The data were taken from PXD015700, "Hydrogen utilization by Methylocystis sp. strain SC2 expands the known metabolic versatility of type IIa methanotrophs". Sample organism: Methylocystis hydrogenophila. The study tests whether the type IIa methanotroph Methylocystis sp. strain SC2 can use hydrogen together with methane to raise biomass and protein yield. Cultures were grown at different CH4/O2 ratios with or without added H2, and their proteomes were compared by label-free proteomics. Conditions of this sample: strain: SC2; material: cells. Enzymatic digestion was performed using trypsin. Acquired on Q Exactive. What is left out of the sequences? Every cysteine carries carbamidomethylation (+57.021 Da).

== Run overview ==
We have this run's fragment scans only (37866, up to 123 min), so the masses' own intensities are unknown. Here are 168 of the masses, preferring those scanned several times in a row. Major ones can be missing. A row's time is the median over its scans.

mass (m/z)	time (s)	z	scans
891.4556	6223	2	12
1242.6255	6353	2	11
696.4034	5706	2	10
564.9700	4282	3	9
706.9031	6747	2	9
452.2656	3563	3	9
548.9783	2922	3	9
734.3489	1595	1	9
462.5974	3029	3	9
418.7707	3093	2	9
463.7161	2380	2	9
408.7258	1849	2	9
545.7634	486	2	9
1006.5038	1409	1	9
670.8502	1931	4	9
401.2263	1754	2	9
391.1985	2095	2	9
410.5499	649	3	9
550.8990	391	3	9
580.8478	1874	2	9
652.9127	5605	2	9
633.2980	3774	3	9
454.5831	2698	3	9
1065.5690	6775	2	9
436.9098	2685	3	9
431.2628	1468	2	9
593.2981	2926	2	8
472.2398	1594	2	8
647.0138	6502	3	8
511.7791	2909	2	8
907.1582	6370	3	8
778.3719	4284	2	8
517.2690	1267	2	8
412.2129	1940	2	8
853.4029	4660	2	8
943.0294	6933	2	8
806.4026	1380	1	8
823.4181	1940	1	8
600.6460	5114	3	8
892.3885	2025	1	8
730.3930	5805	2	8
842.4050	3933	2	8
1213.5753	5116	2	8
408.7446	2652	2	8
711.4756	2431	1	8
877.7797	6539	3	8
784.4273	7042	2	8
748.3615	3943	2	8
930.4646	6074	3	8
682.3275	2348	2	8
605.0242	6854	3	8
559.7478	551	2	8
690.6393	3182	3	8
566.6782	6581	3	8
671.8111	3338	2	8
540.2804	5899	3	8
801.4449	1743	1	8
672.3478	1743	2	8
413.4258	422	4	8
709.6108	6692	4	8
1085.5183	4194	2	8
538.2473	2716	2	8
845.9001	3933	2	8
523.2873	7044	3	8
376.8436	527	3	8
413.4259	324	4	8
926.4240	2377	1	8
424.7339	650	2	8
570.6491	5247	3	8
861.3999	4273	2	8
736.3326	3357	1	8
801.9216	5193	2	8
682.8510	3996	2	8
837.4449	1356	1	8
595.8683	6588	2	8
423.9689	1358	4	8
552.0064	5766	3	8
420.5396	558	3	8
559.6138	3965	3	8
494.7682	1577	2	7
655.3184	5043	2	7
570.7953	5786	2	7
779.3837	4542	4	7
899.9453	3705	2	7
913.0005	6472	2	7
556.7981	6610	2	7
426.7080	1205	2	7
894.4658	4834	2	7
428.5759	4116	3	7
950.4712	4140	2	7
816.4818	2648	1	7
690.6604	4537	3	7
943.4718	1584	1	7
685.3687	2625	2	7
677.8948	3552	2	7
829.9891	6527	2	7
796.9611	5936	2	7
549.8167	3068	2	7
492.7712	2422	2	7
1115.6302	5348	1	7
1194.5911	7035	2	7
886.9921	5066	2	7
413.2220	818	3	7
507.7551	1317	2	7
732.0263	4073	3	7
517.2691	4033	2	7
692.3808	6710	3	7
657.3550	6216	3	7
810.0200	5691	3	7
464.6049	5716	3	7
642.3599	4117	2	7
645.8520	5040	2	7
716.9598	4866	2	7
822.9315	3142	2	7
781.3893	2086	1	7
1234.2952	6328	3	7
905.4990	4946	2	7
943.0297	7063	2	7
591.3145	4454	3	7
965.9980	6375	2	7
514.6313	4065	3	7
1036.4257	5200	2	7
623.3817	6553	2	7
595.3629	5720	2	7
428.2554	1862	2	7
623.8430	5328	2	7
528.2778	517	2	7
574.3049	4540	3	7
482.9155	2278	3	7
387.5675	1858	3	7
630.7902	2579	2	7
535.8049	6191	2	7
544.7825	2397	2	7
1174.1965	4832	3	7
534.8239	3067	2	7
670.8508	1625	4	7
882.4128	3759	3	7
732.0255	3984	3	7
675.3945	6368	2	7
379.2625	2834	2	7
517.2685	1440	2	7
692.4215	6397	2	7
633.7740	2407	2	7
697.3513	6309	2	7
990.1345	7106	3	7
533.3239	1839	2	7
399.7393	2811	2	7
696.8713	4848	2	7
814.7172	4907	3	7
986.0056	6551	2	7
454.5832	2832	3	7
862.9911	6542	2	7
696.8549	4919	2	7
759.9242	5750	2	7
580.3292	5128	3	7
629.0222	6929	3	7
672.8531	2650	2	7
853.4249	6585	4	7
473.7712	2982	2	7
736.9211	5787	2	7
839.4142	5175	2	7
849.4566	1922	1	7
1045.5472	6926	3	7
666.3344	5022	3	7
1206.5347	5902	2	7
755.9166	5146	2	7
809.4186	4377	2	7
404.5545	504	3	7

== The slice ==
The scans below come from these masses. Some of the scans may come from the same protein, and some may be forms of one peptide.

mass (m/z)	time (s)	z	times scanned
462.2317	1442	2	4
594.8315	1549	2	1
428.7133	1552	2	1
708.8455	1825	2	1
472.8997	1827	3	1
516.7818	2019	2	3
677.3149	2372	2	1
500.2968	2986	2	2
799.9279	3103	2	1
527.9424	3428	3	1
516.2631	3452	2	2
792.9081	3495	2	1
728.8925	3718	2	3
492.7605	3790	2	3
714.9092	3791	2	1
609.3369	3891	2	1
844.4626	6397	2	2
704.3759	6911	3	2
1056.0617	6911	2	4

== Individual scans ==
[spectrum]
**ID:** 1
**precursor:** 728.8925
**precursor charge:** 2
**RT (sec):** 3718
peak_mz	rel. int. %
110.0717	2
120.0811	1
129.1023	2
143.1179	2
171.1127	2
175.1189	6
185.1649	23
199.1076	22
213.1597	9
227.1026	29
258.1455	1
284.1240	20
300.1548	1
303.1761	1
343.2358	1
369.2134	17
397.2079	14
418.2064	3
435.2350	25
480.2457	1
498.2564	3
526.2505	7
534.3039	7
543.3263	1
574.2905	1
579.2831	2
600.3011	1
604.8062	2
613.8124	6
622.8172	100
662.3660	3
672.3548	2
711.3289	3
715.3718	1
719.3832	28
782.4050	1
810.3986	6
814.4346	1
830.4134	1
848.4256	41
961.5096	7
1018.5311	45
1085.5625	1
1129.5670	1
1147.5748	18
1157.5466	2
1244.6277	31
Ions assigned:
- y1 +R, 175.1189
- y3 +PY, 435.2350
- y4 +V, 534.3039
- y5 +Q, 662.3660
- y6 +G, 719.3832
- y7 +E, 848.4256
- y8 +I, 961.5096
- y9 +G, 1018.5311
- y10 +E, 1147.5748
- y10^2, 574.2905
- y11 +P, 1244.6277
- y11^2, 622.8172
- y12^2 +V, 672.3548
- b2 +LV, 213.1597
- y3-NH3, 418.2064
- y7-H2O, 830.4134
- y10-H2O, 1129.5670
- y11-H2O^2, 613.8124
- a2, 185.1649
- internal GI-CO, 143.1179
- internal GI, 171.1127
- internal PE-CO, 199.1076
- internal PE, 227.1026
- internal PEG, 284.1240
- internal EGI, 300.1548
- internal PEGI, 397.2079
- internal PEGIE, 526.2505
Peptide matches:
1. LVPEGIEGQVPYR: firm
Protein: Inosine-5'-monophosphate dehydrogenase (guaB, A0A3G8M4B4, Methylocystis rosea)

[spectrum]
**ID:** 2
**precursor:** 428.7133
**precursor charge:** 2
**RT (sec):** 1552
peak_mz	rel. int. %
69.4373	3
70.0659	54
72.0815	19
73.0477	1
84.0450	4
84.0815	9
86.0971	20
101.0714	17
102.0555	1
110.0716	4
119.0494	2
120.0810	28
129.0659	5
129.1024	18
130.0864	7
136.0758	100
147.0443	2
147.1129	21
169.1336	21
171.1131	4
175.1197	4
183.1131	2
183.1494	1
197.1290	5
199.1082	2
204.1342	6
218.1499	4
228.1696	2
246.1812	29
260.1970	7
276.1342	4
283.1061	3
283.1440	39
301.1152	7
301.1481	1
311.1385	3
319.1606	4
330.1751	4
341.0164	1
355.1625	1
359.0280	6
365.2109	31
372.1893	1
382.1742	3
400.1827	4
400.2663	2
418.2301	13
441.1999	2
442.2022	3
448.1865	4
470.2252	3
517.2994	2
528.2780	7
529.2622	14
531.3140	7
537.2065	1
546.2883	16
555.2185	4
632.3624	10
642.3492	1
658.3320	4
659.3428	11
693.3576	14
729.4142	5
Ions assigned:
- y1 +K, 147.1129
- y2 +V, 246.1812
- y4 +GD, 418.2301
- y5 +Q, 546.2883
- y6 +F, 693.3576
- b2 +YF, 311.1385
- y1-H2O, 129.1024
- y1-NH3, 130.0864
- y2-H2O, 228.1696
- y5-H2O, 528.2780
- y5-NH3, 529.2622
- a2, 283.1440
- internal FQ, 276.1342
- internal QGD, 301.1152
- internal QGDV, 400.1827
- internal FQGD, 448.1865
- immonium V, 72.0815
- immonium Q-NH3, 84.0450
- immonium K-NH3, 84.0815
- immonium Q, 101.0714
- immonium F, 120.0810
- immonium Y, 136.0758
Peptide matches:
1. YFQGDVK: firm
Protein: Inosine-5'-monophosphate dehydrogenase (guaB, A0A3G8M4B4, Methylocystis rosea)

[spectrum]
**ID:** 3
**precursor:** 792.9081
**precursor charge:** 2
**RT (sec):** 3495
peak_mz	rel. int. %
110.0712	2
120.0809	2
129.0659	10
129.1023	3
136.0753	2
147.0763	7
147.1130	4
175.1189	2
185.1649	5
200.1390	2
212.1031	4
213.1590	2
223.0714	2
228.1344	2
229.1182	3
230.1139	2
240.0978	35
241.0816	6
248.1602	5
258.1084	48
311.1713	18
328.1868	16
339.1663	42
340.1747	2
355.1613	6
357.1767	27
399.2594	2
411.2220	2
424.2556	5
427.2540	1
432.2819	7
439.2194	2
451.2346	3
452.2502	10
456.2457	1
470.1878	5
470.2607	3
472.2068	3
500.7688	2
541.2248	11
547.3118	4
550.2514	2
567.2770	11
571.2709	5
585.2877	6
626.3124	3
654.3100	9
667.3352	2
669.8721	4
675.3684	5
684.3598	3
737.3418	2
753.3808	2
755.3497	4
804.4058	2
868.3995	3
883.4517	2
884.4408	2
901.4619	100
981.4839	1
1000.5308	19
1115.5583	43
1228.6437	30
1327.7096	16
Ions assigned:
- y1 +K, 147.1130
- y2 +T, 248.1602
- y4 +AI, 432.2819
- y5 +D, 547.3118
- y6 +Q, 675.3684
- y7 +E, 804.4058
- y8 +P, 901.4619
- y8^2, 451.2346
- y9 +V, 1000.5308
- y9^2, 500.7688
- y10 +D, 1115.5583
- y11 +I, 1228.6437
- y12 +V, 1327.7096
- b2 +EQ, 258.1084
- b3 +V, 357.1767
- b4 +I, 470.2607
- b5 +D, 585.2877
- b6 +V, 684.3598
- y1-H2O, 129.1023
- y8-H2O, 883.4517
- y8-NH3, 884.4408
- b2-H2O, 240.0978
- b2-NH3, 241.0816
- b3-H2O, 339.1663
- b4-H2O, 452.2502
- b5-H2O, 567.2770
- b6-NH3, 667.3352
- a2, 230.1139
- internal VI-CO, 185.1649
- internal QV-CO, 200.1390
- internal VI, 213.1590
- internal QV, 228.1344
- internal ID, 229.1182
- internal VID, 328.1868
- internal PEQ, 355.1613
- internal VIDV, 427.2540
- internal QVID, 456.2457
- internal PEQD, 470.1878
- internal PEQDA, 541.2248
- internal PEQDAI, 654.3100
Peptide matches:
1. EQVIDVPEQDAITK: firm
Protein: Paraslipin (F7D13_10315, A0ABX6EHY8, Methylocystis rosea)

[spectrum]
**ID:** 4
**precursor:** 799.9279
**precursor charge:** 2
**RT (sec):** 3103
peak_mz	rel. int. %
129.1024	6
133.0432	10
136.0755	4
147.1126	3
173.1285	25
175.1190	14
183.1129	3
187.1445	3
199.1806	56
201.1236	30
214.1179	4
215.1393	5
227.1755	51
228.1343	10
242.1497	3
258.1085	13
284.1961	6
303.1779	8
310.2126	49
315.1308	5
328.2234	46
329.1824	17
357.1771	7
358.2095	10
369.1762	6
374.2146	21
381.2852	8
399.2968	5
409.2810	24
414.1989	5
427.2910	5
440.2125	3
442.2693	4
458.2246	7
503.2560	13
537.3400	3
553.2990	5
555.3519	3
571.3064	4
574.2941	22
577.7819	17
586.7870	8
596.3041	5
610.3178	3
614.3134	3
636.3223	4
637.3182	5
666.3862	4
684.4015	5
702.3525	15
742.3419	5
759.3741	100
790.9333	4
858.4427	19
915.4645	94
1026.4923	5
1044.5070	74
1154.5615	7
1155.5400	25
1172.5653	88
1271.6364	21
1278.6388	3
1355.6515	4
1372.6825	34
Ions assigned: no ion series assigned
Peptide matches: no peptide assigned

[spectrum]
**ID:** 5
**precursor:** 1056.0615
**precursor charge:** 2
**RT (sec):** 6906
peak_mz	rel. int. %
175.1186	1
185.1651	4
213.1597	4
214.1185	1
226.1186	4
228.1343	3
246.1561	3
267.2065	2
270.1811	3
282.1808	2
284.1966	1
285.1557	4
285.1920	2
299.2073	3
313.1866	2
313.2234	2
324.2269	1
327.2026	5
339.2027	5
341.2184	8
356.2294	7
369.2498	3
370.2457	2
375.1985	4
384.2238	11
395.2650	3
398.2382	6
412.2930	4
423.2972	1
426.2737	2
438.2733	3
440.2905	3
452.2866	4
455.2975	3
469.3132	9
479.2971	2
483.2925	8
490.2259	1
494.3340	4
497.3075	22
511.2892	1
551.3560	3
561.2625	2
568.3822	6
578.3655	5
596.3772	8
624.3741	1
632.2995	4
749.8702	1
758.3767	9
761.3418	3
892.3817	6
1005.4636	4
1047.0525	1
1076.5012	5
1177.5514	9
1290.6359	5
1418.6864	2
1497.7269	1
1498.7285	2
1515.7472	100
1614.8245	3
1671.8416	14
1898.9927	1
Ions assigned:
- y1 +R, 175.1186
- y2 +A, 246.1561
- y3 +E, 375.1985
- y4 +D, 490.2259
- y5 +A, 561.2625
- y6 +A, 632.2995
- y7 +E, 761.3418
- y8 +M, 892.3817
- y9 +I, 1005.4636
- y10 +A, 1076.5012
- y11 +T, 1177.5514
- y12 +L, 1290.6359
- y13 +Q, 1418.6864
- y14 +P, 1515.7472
- y14^2, 758.3767
- y15 +V, 1614.8245
- y16 +G, 1671.8416
- b2 +IV, 213.1597
- b3 +A, 284.1966
- b4 +G, 341.2184
- b5 +V, 440.2905
- b6 +G, 497.3075
- b7 +V, 596.3772
- y14-H2O, 1497.7269
- y14-NH3, 1498.7285
- y14-NH3^2, 749.8702
- b6-H2O, 479.2971
- b7-H2O, 578.3655
- a2, 185.1651
- a4, 313.2234
- a5, 412.2930
- a6, 469.3132
- a7, 568.3822
- precursor-H2O^2, 1047.0525
- internal GVG, 214.1185
- internal PQ, 226.1186
- internal VAG, 228.1343
- internal AGVG, 285.1557
- internal GVGV, 313.1866
- internal VAGV, 327.2026
- internal PQL, 339.2027
- internal VPQL, 438.2733
- internal PQLTA, 511.2892
- internal PQLTAI, 624.3741
Peptide matches:
1. IVAGVGVPQLTAIMEAADEAR: firm
Protein: Inosine-5'-monophosphate dehydrogenase (guaB, A0A3G8M4B4, Methylocystis rosea)

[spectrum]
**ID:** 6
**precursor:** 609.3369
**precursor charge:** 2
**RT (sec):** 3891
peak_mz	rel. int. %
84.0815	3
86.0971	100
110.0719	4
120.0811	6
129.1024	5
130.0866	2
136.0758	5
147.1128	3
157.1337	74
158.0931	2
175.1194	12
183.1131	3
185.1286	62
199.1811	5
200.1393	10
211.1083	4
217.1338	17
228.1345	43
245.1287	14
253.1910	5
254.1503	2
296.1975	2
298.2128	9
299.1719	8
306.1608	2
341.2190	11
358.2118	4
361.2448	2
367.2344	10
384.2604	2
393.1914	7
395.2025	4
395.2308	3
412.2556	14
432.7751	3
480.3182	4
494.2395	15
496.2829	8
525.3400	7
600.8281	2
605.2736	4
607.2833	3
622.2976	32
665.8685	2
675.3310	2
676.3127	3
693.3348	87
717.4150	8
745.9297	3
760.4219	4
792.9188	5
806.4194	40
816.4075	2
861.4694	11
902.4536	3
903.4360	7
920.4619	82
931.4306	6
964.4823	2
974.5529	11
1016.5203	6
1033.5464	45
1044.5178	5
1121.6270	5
Ions assigned:
- y1 +R, 175.1194
- y2 +M, 306.1608
- y3 +S, 393.1914
- y4 +T, 494.2395
- y5 +Q, 622.2976
- y6 +A, 693.3348
- y7 +L, 806.4194
- y8 +N, 920.4619
- y9 +I, 1033.5464
- b2 +AI, 185.1286
- b3 +I, 298.2128
- b4 +N, 412.2556
- b5 +L, 525.3400
- y1-NH3, 158.0931
- y5-NH3, 605.2736
- y6-H2O, 675.3310
- y6-NH3, 676.3127
- y7-NH3^2, 395.2025
- y8-H2O, 902.4536
- y8-NH3, 903.4360
- y9-NH3, 1016.5203
- b4-NH3, 395.2308
- a2, 157.1337
- a4, 384.2604
- precursor-NH3^2, 600.8281
- internal IN-CO, 200.1393
- internal IN, 228.1345
- internal NLA, 299.1719
- internal IIN, 341.2190
- immonium L/I, 86.0971
Peptide matches:
1. AIINLAQTSMR: firm
Protein: Paraslipin (F7D13_10315, A0ABX6EHY8, Methylocystis rosea)

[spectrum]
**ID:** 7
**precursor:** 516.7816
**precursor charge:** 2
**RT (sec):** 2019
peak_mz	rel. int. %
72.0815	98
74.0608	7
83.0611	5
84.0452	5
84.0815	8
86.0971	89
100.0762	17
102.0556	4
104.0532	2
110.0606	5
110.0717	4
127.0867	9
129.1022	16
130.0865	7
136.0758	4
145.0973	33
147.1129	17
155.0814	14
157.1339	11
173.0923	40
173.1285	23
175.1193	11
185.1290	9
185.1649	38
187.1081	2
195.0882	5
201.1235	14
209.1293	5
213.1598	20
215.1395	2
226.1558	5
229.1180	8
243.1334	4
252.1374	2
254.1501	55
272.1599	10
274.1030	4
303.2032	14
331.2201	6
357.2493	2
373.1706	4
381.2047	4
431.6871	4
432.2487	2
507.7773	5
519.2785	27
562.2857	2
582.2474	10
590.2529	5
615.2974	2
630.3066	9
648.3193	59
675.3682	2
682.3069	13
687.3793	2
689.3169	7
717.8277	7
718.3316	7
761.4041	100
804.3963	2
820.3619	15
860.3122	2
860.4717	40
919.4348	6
Ions assigned:
- y1 +K, 147.1129
- y3 +GV, 303.2032
- y4 +E, 432.2487
- y5 +S, 519.2785
- y6 +E, 648.3193
- y7 +L, 761.4041
- y7^2, 381.2047
- y8 +V, 860.4717
- b2 +AT, 173.0923
- b3 +V, 272.1599
- y1-H2O, 129.1022
- y1-NH3, 130.0865
- y6-H2O, 630.3066
- b2-H2O, 155.0814
- b3-H2O, 254.1501
- a2, 145.0973
- precursor-H2O^2, 507.7773
- internal TV-CO, 173.1285
- internal VL-CO, 185.1649
- internal TV, 201.1235
- internal VL, 213.1598
- internal LE-CO, 215.1395
- internal LE, 243.1334
- internal SEG, 274.1030
- internal SEGV, 373.1706
- immonium V, 72.0815
- immonium T, 74.0608
- immonium E-H2O, 84.0452
- immonium K-NH3, 84.0815
- immonium L/I, 86.0971
- immonium E, 102.0556
Peptide matches:
1. ATVLESEGVK: firm
Protein: Paraslipin (F7D13_10315, A0ABX6EHY8, Methylocystis rosea)

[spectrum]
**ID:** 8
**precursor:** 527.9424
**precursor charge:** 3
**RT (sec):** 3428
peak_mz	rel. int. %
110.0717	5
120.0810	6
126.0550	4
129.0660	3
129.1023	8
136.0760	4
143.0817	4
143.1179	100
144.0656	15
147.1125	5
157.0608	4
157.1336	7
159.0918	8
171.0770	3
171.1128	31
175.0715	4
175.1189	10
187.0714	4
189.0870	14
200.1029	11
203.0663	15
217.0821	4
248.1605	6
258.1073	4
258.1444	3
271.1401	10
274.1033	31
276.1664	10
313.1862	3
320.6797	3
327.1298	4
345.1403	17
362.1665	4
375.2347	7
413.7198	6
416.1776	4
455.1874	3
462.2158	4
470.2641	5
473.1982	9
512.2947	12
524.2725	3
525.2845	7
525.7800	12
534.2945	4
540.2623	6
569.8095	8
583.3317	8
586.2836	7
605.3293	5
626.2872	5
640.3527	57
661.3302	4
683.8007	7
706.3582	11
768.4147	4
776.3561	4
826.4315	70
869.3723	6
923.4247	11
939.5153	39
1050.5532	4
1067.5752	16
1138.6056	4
Ions assigned:
- y1 +R, 175.1189
- y2 +T, 276.1664
- y3 +V, 375.2347
- y4 +H, 512.2947
- y5 +A, 583.3317
- y6 +G, 640.3527
- y6^2, 320.6797
- y7 +W, 826.4315
- y7^2, 413.7198
- y8 +L, 939.5153
- y8^2, 470.2641
- y9 +Q, 1067.5752
- y9^2, 534.2945
- y10 +A, 1138.6056
- y10^2, 569.8095
- y11^2 +A, 605.3293
- y13^2 +SD, 706.3582
- b2 +AV, 171.1128
- b3 +S, 258.1444
- y9-NH3, 1050.5532
- y9-H2O^2, 525.2845
- y9-NH3^2, 525.7800
- a2, 143.1179
- internal GA, 129.0660
- internal AA, 143.0817
- internal SD-CO, 175.0715
- internal DA, 187.0714
- internal AQ, 200.1029
- internal SD, 203.0663
- internal DAA, 258.1073
- internal AAQ, 271.1401
- internal SDA, 274.1033
- internal AQL, 313.1862
- internal SDAA, 345.1403
- immonium H, 110.0717
- immonium W, 159.0918
Peptide matches:
1. AVSDAAQLWGAHVTR: firm
Protein: Paraslipin (F7D13_10315, A0ABX6EHY8, Methylocystis rosea)

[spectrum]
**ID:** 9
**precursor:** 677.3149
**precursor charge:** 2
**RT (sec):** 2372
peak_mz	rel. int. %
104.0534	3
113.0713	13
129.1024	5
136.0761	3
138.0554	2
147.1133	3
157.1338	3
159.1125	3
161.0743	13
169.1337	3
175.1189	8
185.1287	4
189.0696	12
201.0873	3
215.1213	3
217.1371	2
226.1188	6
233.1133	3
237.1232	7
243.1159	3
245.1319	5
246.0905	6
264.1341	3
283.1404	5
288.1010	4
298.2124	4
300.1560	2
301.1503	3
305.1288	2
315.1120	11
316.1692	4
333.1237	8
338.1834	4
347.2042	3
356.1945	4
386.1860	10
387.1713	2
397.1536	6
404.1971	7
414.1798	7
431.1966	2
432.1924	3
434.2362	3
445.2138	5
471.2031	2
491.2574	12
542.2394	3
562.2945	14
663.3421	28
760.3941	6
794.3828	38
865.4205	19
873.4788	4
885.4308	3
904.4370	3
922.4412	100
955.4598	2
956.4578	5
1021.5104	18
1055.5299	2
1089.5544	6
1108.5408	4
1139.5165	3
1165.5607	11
Ions assigned:
- y1 +R, 175.1189
- y3 +AT, 347.2042
- y4 +S, 434.2362
- y5 +G, 491.2574
- y6 +A, 562.2945
- y7 +T, 663.3421
- y8 +M, 794.3828
- y9 +A, 865.4205
- y10 +G, 922.4412
- y11 +V, 1021.5104
- y12 +S, 1108.5408
- y13 +G, 1165.5607
- b2 +GM, 189.0696
- b3 +G, 246.0905
- b4 +S, 333.1237
- b5 +V, 432.1924
- y10-H2O, 904.4370
- b4-H2O, 315.1120
- b5-H2O, 414.1798
- b6-H2O, 471.2031
- b7-H2O, 542.2394
- a2, 161.0743
- a4, 305.1288
- a5, 404.1971
- internal GSVG, 301.1503
- immonium M, 104.0534
Peptide matches:
1. GMGSVGAMTAGSATR: firm
Protein: Inosine-5'-monophosphate dehydrogenase (guaB, A0A3G8M4B4, Methylocystis rosea)

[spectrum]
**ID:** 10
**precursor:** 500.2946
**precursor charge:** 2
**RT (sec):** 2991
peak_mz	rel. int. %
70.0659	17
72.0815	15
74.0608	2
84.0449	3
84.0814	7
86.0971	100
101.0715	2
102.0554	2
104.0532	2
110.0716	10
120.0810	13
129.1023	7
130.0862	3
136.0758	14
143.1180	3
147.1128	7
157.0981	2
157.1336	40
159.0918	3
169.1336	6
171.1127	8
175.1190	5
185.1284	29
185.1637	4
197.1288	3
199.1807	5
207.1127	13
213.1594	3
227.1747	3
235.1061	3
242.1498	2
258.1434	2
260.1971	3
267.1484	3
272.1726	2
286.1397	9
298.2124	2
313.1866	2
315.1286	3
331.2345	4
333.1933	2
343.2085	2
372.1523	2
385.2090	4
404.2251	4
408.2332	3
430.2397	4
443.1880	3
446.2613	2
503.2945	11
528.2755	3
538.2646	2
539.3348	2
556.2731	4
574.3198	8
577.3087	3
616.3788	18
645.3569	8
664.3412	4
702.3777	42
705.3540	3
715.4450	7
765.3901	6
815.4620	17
Ions assigned:
- y1 +K, 147.1128
- y2 +I, 260.1971
- y3 +A, 331.2345
- y4 +D, 446.2613
- y6 +GA, 574.3198
- y7 +A, 645.3569
- y8 +G, 702.3777
- y9 +I, 815.4620
- y9^2, 408.2332
- b2 +AL, 185.1284
- b3 +I, 298.2124
- y1-H2O, 129.1023
- y1-NH3, 130.0862
- a2, 157.1336
- internal IG-CO, 143.1180
- internal IG, 171.1127
- internal LI-CO, 199.1807
- internal LI, 227.1747
- internal IGA, 242.1498
- internal AGAD, 315.1286
- immonium K-NH3, 84.0814
- immonium L/I, 86.0971
Peptide matches:
1. ALIGAGADAIK: firm
Protein: Inosine-5'-monophosphate dehydrogenase (guaB, A0A3G8M4B4, Methylocystis rosea)

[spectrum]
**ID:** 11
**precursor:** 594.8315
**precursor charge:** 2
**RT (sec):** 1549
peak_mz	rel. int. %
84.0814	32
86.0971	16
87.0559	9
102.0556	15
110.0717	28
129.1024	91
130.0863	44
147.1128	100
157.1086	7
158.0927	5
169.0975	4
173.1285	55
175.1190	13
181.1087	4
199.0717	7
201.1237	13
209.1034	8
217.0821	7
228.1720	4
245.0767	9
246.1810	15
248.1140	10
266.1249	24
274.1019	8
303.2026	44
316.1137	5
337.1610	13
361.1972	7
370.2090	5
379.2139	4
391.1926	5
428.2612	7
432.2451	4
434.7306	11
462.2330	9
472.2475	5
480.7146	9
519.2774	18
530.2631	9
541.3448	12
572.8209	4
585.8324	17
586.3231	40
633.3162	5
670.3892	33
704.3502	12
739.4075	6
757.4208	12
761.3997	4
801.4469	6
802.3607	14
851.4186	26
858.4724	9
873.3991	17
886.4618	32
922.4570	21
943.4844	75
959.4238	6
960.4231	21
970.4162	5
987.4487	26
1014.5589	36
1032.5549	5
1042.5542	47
Compared with scan 7, the neutral mass is about 156.10 Da heavier. Shared peaks include that scan's y1, y3, y4, y5 and y7. Shifted by that mass: scan 7's b3 to 428.2612 (b4 here).
Ions assigned:
- y1 +K, 147.1128
- y2 +V, 246.1810
- y3 +G, 303.2026
- y4 +E, 432.2451
- y5 +S, 519.2774
- y7 +LE, 761.3997
- y10 +ATV, 1032.5549
- b4, 428.2612
- b5 +L, 541.3448
- b6 +E, 670.3892
- b7 +S, 757.4208
- b7^2, 379.2139
- b8 +E, 886.4618
- b9 +G, 943.4844
- b9^2, 472.2475
- b10 +V, 1042.5542
- y1-H2O, 129.1024
- y1-NH3, 130.0863
- y2-H2O, 228.1720
- b7-H2O, 739.4075
- b7-H2O^2, 370.2090
- b8-H2O^2, 434.7306
- a8, 858.4724
- a10, 1014.5589
- precursor-H2O^2, 585.8324
- precursor-NH3^2, 586.3231
- internal TV-CO, 173.1285
- internal ES-H2O, 199.0717
- internal TV, 201.1237
- internal ES, 217.0821
- internal SEG, 274.1019
- immonium K-NH3, 84.0814
- immonium L/I, 86.0971
- immonium E, 102.0556
Peptide matches:
1. RATVLESEGVK: firm
Protein: Paraslipin (F7D13_10315, A0ABX6EHY8, Methylocystis rosea)

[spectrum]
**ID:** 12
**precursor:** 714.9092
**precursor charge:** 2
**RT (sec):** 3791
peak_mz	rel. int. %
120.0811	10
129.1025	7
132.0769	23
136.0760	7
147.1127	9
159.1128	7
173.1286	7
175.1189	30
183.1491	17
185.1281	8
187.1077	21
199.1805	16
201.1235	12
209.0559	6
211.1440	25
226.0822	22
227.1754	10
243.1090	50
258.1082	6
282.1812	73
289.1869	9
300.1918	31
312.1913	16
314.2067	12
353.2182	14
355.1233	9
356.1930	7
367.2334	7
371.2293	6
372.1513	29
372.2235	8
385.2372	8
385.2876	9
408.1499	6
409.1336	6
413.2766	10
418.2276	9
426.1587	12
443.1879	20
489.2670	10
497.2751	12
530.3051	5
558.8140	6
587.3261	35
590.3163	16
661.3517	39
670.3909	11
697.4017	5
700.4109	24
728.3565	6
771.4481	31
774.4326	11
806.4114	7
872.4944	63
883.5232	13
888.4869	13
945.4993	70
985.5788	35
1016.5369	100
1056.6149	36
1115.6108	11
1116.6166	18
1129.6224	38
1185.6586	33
Ions assigned:
- y1 +K, 147.1127
- y3 +AA, 289.1869
- y4 +E, 418.2276
- y5 +A, 489.2670
- y6 +T, 590.3163
- y7 +A, 661.3517
- y8 +I, 774.4326
- y9 +N, 888.4869
- y10 +G, 945.4993
- y11 +A, 1016.5369
- y12 +I, 1129.6224
- b2 +VS, 187.1077
- b3 +I, 300.1918
- b4 +I, 413.2766
- y1-H2O, 129.1025
- y2-NH3, 201.1235
- b3-H2O, 282.1812
- a2, 159.1128
- internal AGN, 243.1090
- internal SII, 314.2067
- internal IAGN, 356.1930
Peptide matches:
1. VSIIAGNIATAEAAK: firm
Protein: Inosine-5'-monophosphate dehydrogenase (guaB, A0A3G8M4B4, Methylocystis rosea)

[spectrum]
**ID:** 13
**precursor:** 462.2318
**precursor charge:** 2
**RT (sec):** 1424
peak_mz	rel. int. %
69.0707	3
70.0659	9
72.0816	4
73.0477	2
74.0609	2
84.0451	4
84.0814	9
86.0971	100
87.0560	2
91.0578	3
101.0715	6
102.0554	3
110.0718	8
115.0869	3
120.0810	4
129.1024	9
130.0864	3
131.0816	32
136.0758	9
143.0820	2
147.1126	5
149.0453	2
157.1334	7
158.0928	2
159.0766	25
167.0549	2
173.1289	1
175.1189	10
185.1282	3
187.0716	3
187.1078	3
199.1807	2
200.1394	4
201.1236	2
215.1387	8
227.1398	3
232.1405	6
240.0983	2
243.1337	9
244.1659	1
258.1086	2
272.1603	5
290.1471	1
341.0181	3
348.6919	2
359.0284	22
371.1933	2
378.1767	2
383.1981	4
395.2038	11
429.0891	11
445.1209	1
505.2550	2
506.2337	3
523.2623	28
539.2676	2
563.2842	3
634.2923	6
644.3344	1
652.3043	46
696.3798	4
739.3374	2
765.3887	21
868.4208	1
Ions assigned:
- y1 +R, 175.1189
- y2 +G, 232.1405
- y3 +Y, 395.2038
- y4 +Q, 523.2623
- y5 +E, 652.3043
- y6 +I, 765.3887
- y6^2, 383.1981
- b2 +SA, 159.0766
- b3 +I, 272.1603
- y1-NH3, 158.0928
- y3-NH3, 378.1767
- y4-H2O, 505.2550
- y4-NH3, 506.2337
- y5-H2O, 634.2923
- a2, 131.0816
- a3, 244.1659
- internal AI-CO, 157.1334
- internal AI, 185.1282
- internal IE-CO, 215.1387
- internal EQ-H2O, 240.0983
- internal IE, 243.1337
- internal EQ, 258.1086
- internal IEQ, 371.1933
- immonium E-H2O, 84.0451
- immonium L/I, 86.0971
- immonium Q, 101.0715
- immonium E, 102.0554
- immonium Y, 136.0758
Peptide matches:
1. SAIEQYGR: firm
Protein: Paraslipin (F7D13_10315, A0ABX6EHY8, Methylocystis rosea)

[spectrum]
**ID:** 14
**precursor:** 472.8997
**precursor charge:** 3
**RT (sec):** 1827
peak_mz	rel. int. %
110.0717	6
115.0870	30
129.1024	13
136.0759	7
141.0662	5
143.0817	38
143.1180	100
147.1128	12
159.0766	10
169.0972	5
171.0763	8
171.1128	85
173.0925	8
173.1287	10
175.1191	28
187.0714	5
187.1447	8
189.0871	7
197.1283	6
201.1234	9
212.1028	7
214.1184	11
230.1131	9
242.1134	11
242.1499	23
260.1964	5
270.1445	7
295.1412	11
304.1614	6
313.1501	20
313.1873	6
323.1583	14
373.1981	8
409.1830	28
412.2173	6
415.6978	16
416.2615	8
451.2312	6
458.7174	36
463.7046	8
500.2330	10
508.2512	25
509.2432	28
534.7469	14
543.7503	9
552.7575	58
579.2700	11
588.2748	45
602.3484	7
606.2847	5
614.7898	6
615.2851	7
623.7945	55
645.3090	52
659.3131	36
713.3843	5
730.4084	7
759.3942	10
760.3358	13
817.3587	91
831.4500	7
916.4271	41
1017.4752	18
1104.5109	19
Ions assigned:
- y1 +R, 175.1191
- y2 +E, 304.1614
- y3 +F, 451.2312
- y4 +G, 508.2512
- y5 +H, 645.3090
- y5^2, 323.1583
- y6 +D, 760.3358
- y7 +G, 817.3587
- y7^2, 409.1830
- y8 +V, 916.4271
- y8^2, 458.7174
- y9 +T, 1017.4752
- y9^2, 509.2432
- y10 +S, 1104.5109
- y10^2, 552.7575
- y11^2 +A, 588.2748
- y12^2 +A, 623.7945
- y13^2 +A, 659.3131
- b2 +VA, 171.1128
- b3 +A, 242.1499
- b4 +A, 313.1873
- y9-H2O^2, 500.2330
- y10-H2O^2, 543.7503
- y11-H2O^2, 579.2700
- y12-H2O^2, 614.7898
- y12-NH3^2, 615.2851
- a2, 143.1180
- internal AA-CO, 115.0870
- internal AS-H2O, 141.0662
- internal AA, 143.0817
- internal AS, 159.0766
- internal ST-H2O, 171.0763
- internal TV-CO, 173.1287
- internal ST, 189.0871
- internal TV, 201.1234
- internal AAS-H2O, 212.1028
- internal AAA, 214.1184
- internal AAS, 230.1131
- immonium H, 110.0717
Peptide matches:
1. VAAASTVGDHGFER: firm
Protein: Inosine-5'-monophosphate dehydrogenase (guaB, A0A3G8M4B4, Methylocystis rosea)

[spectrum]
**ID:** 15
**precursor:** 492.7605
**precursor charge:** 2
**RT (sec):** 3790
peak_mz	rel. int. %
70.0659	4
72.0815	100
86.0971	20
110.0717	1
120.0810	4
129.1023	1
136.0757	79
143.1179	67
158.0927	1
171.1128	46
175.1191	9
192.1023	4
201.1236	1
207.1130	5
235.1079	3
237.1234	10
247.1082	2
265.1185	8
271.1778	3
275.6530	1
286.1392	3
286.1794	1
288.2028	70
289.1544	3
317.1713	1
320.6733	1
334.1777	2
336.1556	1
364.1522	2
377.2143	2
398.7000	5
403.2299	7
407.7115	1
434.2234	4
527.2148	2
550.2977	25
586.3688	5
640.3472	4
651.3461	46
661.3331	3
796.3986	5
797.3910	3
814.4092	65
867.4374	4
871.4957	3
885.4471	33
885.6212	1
Ions assigned:
- y1 +R, 175.1191
- y2 +L, 288.2028
- y3 +D, 403.2299
- y4 +F, 550.2977
- y4^2, 275.6530
- y5 +T, 651.3461
- y6 +Y, 814.4092
- y6^2, 407.7115
- y7 +A, 885.4471
- b2 +VA, 171.1128
- b3 +Y, 334.1777
- y1-NH3, 158.0927
- y2-NH3, 271.1778
- y5-H2O^2, 317.1713
- y6-H2O, 796.3986
- y6-H2O^2, 398.7000
- y7-H2O, 867.4374
- y7-H2O^2, 434.2234
- a2, 143.1179
- internal AY-CO, 207.1130
- internal AY, 235.1079
- internal YT-CO, 237.1234
- internal YT-H2O, 247.1082
- internal YT, 265.1185
- internal AYT, 336.1556
- internal TFD, 364.1522
- internal YTFD, 527.2148
- immonium V, 72.0815
- immonium L/I, 86.0971
- immonium F, 120.0810
- immonium Y, 136.0757
Peptide matches:
1. VAYTFDLR: firm
Protein: Paraslipin (F7D13_10315, A0ABX6EHY8, Methylocystis rosea)

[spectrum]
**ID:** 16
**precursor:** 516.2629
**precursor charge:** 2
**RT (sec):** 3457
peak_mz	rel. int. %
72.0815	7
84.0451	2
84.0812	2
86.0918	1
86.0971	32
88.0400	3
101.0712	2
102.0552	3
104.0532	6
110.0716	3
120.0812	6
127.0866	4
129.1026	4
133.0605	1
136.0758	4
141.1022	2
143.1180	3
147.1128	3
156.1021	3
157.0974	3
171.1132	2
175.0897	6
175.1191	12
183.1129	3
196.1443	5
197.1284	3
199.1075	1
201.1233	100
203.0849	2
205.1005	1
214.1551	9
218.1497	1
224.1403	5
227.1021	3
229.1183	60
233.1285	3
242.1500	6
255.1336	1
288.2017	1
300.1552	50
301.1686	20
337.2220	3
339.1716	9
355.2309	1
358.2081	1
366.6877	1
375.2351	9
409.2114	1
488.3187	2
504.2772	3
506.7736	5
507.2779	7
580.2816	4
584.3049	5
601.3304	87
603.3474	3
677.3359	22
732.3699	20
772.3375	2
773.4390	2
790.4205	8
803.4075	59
Ions assigned:
- y1 +R, 175.1191
- y2 +L, 288.2017
- y3 +S, 375.2351
- y4 +E, 504.2772
- y5 +P, 601.3304
- y5^2, 301.1686
- y6 +M, 732.3699
- y6^2, 366.6877
- y7 +A, 803.4075
- b2 +DI, 229.1183
- b3 +A, 300.1552
- y3-NH3, 358.2081
- y5-NH3, 584.3049
- a1, 88.0400
- a2, 201.1233
- internal AM-CO, 175.0897
- internal PE-CO, 199.1075
- internal AM, 203.0849
- internal PE, 227.1021
- immonium E-H2O, 84.0451
- immonium L/I, 86.0971
- immonium E, 102.0552
- immonium M, 104.0532
Peptide matches:
1. DIAMPESLR: firm
Protein: Paraslipin (F7D13_10315, A0ABX6EHY8, Methylocystis rosea)

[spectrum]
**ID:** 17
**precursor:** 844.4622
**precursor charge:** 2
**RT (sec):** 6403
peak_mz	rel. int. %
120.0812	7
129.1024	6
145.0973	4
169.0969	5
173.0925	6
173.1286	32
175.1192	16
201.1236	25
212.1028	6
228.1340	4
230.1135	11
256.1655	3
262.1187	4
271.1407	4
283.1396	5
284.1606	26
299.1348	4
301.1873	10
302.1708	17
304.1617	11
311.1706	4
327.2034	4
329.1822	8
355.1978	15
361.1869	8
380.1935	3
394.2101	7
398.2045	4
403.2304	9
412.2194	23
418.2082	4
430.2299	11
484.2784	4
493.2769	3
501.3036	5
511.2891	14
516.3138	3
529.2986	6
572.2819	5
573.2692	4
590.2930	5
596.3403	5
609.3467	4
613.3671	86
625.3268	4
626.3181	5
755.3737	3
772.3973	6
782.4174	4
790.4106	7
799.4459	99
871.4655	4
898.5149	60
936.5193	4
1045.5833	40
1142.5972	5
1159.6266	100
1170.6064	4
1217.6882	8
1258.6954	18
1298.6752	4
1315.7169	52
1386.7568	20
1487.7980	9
Ions assigned:
- y1 +R, 175.1192
- y2 +E, 304.1617
- y3 +V, 403.2304
- y4 +I, 516.3138
- y5 +P, 613.3671
- y6 +W, 799.4459
- y7 +V, 898.5149
- y8 +F, 1045.5833
- y9 +N, 1159.6266
- y10 +V, 1258.6954
- y11 +G, 1315.7169
- y12 +A, 1386.7568
- y13 +T, 1487.7980
- b2 +SL, 201.1236
- b3 +T, 302.1708
- b5 +AG, 430.2299
- b6 +V, 529.2986
- b8 +NF, 790.4106
- y5-NH3, 596.3403
- y6-NH3, 782.4174
- y9-NH3, 1142.5972
- b3-H2O, 284.1606
- b4-H2O, 355.1978
- b5-H2O, 412.2194
- b6-H2O, 511.2891
- b7-H2O, 625.3268
- b7-NH3, 626.3181
- b8-H2O, 772.3973
- b9-H2O, 871.4655
- a2, 173.1286
- a6, 501.3036
- internal TA-CO, 145.0973
- internal TA, 173.0925
- internal TAG-H2O, 212.1028
- internal AGV, 228.1340
- internal TAG, 230.1135
- internal NF, 262.1187
- internal GVN, 271.1407
- internal TAGV, 329.1822
- internal VNF, 361.1869
- internal GVNF, 418.2082
- immonium F, 120.0812
Peptide matches:
1. SLTAGVNFVWPIVER: firm
Protein: Paraslipin (F7D13_10315, A0ABX6EHY8, Methylocystis rosea)

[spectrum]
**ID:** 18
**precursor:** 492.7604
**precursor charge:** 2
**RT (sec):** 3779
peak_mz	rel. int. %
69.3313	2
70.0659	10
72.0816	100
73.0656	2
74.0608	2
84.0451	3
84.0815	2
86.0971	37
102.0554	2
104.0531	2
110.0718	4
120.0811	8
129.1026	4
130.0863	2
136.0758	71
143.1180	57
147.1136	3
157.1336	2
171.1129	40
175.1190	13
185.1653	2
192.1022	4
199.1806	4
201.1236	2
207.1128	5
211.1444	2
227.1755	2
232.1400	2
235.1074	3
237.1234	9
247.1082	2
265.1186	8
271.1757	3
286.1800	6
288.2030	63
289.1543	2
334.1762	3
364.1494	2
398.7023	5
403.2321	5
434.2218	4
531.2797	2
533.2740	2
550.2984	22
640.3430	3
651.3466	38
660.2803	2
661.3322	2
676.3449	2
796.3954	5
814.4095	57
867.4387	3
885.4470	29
Same precursor as scan 15 and at about the same time. Shared peaks include scan 15's b3, y1, y2, y3, y4, y5, y6 and y7.
Ions assigned:
- y1 +R, 175.1190
- y2 +L, 288.2030
- y3 +D, 403.2321
- y4 +F, 550.2984
- y5 +T, 651.3466
- y6 +Y, 814.4095
- y7 +A, 885.4470
- b2 +VA, 171.1129
- b3 +Y, 334.1762
- y2-NH3, 271.1757
- y4-NH3, 533.2740
- y6-H2O, 796.3954
- y6-H2O^2, 398.7023
- y7-H2O, 867.4387
- y7-H2O^2, 434.2218
- a2, 143.1180
- internal AY-CO, 207.1128
- internal AY, 235.1074
- internal YT-CO, 237.1234
- internal YT-H2O, 247.1082
- internal YT, 265.1186
- internal TFD, 364.1494
- immonium V, 72.0816
- immonium T, 74.0608
- immonium L/I, 86.0971
- immonium F, 120.0811
- immonium Y, 136.0758
Peptide matches:
1. VAYTFDLR: firm
Protein: Paraslipin (F7D13_10315, A0ABX6EHY8, Methylocystis rosea)

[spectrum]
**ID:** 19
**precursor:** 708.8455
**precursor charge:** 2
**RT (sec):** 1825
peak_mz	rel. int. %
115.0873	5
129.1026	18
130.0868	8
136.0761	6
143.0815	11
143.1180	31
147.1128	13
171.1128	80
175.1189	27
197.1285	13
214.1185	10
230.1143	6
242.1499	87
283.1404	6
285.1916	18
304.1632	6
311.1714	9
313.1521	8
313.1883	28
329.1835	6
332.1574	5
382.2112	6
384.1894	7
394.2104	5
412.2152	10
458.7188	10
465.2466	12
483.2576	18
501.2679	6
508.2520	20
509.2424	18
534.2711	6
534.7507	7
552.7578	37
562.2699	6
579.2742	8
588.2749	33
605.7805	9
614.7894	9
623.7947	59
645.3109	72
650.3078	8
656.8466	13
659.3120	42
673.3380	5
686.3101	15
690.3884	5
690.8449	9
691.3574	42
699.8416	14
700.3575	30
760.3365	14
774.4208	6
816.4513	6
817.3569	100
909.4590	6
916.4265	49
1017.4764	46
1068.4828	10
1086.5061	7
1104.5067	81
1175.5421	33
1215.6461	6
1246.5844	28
The same neutral mass as scan 14, at another charge and at about the same time. Recurring here: that scan's y8^2, y9, y9^2, y10, y10^2, y11^2, y12^2 and y13^2.
Ions assigned:
- y1 +R, 175.1189
- y2 +E, 304.1632
- y4 +GF, 508.2520
- y5 +H, 645.3109
- y6 +D, 760.3365
- y7 +G, 817.3569
- y8 +V, 916.4265
- y8^2, 458.7188
- y9 +T, 1017.4764
- y9^2, 509.2424
- y10 +S, 1104.5067
- y10^2, 552.7578
- y11 +A, 1175.5421
- y11^2, 588.2749
- y12 +A, 1246.5844
- y12^2, 623.7947
- y13^2 +A, 659.3120
- b2 +VA, 171.1128
- b3 +A, 242.1499
- b4 +A, 313.1883
- b6 +ST, 501.2679
- y10-H2O, 1086.5061
- y11-H2O^2, 579.2742
- y12-H2O^2, 614.7894
- y13-H2O^2, 650.3078
- b5-H2O, 382.2112
- b6-H2O, 483.2576
- a2, 143.1180
- a4, 285.1916
- precursor-H2O^2, 699.8416
- internal AA-CO, 115.0873
- internal AA, 143.0815
- internal AAA, 214.1185
- internal AAS, 230.1143
Peptide matches:
1. VAAASTVGDHGFER: firm
Protein: Inosine-5'-monophosphate dehydrogenase (guaB, A0A3G8M4B4, Methylocystis rosea)

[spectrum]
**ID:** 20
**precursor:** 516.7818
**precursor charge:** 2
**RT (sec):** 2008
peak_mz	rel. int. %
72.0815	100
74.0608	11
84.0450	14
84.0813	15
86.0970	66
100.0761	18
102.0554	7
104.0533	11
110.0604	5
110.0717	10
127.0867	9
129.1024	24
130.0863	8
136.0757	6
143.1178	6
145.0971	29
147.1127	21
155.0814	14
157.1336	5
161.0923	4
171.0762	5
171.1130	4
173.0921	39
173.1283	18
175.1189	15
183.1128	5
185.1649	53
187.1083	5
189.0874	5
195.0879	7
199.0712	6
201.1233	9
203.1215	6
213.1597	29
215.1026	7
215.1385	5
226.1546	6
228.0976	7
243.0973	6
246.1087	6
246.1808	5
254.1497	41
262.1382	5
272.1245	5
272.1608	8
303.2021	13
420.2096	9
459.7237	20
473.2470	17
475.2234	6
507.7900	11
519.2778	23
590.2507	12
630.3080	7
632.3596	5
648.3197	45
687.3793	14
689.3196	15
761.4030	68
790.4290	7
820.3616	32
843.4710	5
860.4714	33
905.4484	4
The same precursor as scan 7 and at about the same time. The peaks in common include that scan's b2, b3, y1, y3, y5, y6, y7 and y8.
Ions assigned:
- y1 +K, 147.1127
- y2 +V, 246.1808
- y3 +G, 303.2021
- y5 +SE, 519.2778
- y6 +E, 648.3197
- y7 +L, 761.4030
- y8 +V, 860.4714
- b2 +AT, 173.0921
- b3 +V, 272.1608
- y1-H2O, 129.1024
- y1-NH3, 130.0863
- y6-H2O, 630.3080
- b2-H2O, 155.0814
- b3-H2O, 254.1497
- a2, 145.0971
- internal TV-CO, 173.1283
- internal TV-H2O, 183.1128
- internal VL-CO, 185.1649
- internal TV, 201.1233
- internal VL, 213.1597
- immonium V, 72.0815
- immonium T, 74.0608
- immonium E-H2O, 84.0450
- immonium K-NH3, 84.0813
- immonium L/I, 86.0970
- immonium E, 102.0554
Peptide matches:
1. ATVLESEGVK: firm
Protein: Paraslipin (F7D13_10315, A0ABX6EHY8, Methylocystis rosea)

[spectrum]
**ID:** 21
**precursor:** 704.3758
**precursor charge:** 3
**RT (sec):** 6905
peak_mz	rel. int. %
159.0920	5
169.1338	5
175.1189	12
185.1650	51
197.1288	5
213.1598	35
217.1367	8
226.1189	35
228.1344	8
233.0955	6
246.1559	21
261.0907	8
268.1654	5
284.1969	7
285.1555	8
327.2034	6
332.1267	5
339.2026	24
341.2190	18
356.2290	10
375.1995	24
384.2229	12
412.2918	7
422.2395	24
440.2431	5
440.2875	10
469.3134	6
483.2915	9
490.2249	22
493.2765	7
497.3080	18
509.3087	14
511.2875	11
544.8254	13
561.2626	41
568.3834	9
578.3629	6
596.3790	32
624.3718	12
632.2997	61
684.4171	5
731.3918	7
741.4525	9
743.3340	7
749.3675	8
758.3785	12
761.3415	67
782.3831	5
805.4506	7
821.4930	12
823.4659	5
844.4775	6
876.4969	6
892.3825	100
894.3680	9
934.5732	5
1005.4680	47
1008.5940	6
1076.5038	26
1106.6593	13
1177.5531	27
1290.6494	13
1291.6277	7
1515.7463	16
Same neutral mass as scan 5, in a different charge state and at about the same time. The peaks in common include scan 5's y6, y7, y8, y9, y10, y11, y14 and y14^2.
Ions assigned:
- y1 +R, 175.1189
- y2 +A, 246.1559
- y3 +E, 375.1995
- y4 +D, 490.2249
- y5 +A, 561.2626
- y6 +A, 632.2997
- y7 +E, 761.3415
- y8 +M, 892.3825
- y9 +I, 1005.4680
- y10 +A, 1076.5038
- y11 +T, 1177.5531
- y14 +PQL, 1515.7463
- y14^2, 758.3785
- b2 +IV, 213.1598
- b3 +A, 284.1969
- b4 +G, 341.2190
- b5 +V, 440.2875
- b6 +G, 497.3080
- b7 +V, 596.3790
- b9 +PQ, 821.4930
- b10 +L, 934.5732
- b12 +TA, 1106.6593
- y7-H2O, 743.3340
- y14-H2O^2, 749.3675
- b7-H2O, 578.3629
- a2, 185.1650
- a5, 412.2918
- a6, 469.3134
- a7, 568.3834
- internal VP-CO, 169.1338
- internal VP, 197.1288
- internal PQ, 226.1189
- internal VAG, 228.1344
- internal ME-CO, 233.0955
- internal ME, 261.0907
- internal AGVG, 285.1555
- internal VAGV, 327.2034
- internal MEA, 332.1267
- internal PQL, 339.2026
- internal PQLTA, 511.2875
- internal PQLTAI, 624.3718
Peptide matches:
1. IVAGVGVPQLTAIMEAADEAR: firm
Protein: Inosine-5'-monophosphate dehydrogenase (guaB, A0A3G8M4B4, Methylocystis rosea)

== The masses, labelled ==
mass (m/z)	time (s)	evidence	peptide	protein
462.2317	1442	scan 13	SAIEQYGR	Paraslipin (A0ABX6EHY8)
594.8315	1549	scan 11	RATVLESEGVK	Paraslipin (A0ABX6EHY8)
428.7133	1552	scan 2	YFQGDVK	guaB
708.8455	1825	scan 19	VAAASTVGDHGFER	guaB
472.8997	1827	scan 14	VAAASTVGDHGFER	guaB
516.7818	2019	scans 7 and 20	ATVLESEGVK	Paraslipin (A0ABX6EHY8)
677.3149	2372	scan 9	GMGSVGAMTAGSATR	guaB
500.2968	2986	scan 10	ALIGAGADAIK	guaB
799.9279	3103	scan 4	not assigned	-
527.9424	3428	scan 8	AVSDAAQLWGAHVTR	Paraslipin (A0ABX6EHY8)
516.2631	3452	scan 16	DIAMPESLR	Paraslipin (A0ABX6EHY8)
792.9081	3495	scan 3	EQVIDVPEQDAITK	Paraslipin (A0ABX6EHY8)
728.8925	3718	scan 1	LVPEGIEGQVPYR	guaB
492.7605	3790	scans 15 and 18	VAYTFDLR	Paraslipin (A0ABX6EHY8)
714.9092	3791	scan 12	VSIIAGNIATAEAAK	guaB
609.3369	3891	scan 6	AIINLAQTSMR	Paraslipin (A0ABX6EHY8)
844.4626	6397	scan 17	SLTAGVNFVWPIVER	Paraslipin (A0ABX6EHY8)
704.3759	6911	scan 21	IVAGVGVPQLTAIMEAADEAR	guaB
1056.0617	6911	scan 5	IVAGVGVPQLTAIMEAADEAR	guaB

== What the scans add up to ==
- Scans 1, 2, 5, 9, 10, 12, 14, 19 and 21: 7 peptides of Inosine-5'-monophosphate dehydrogenase (guaB, A0A3G8M4B4, Methylocystis rosea). These scans cover residues 226-239, 277-302, 315-335, 393-414 and 419-431 of its 495 residues.
- Scans 3, 6, 7, 8, 11, 13, 15, 16, 17, 18 and 20: 9 peptides of Paraslipin (F7D13_10315, A0ABX6EHY8, Methylocystis rosea). These scans cover residues 70-106, 137-147, 172-186, 191-199, 213-223 and 271-278 of its 329 residues.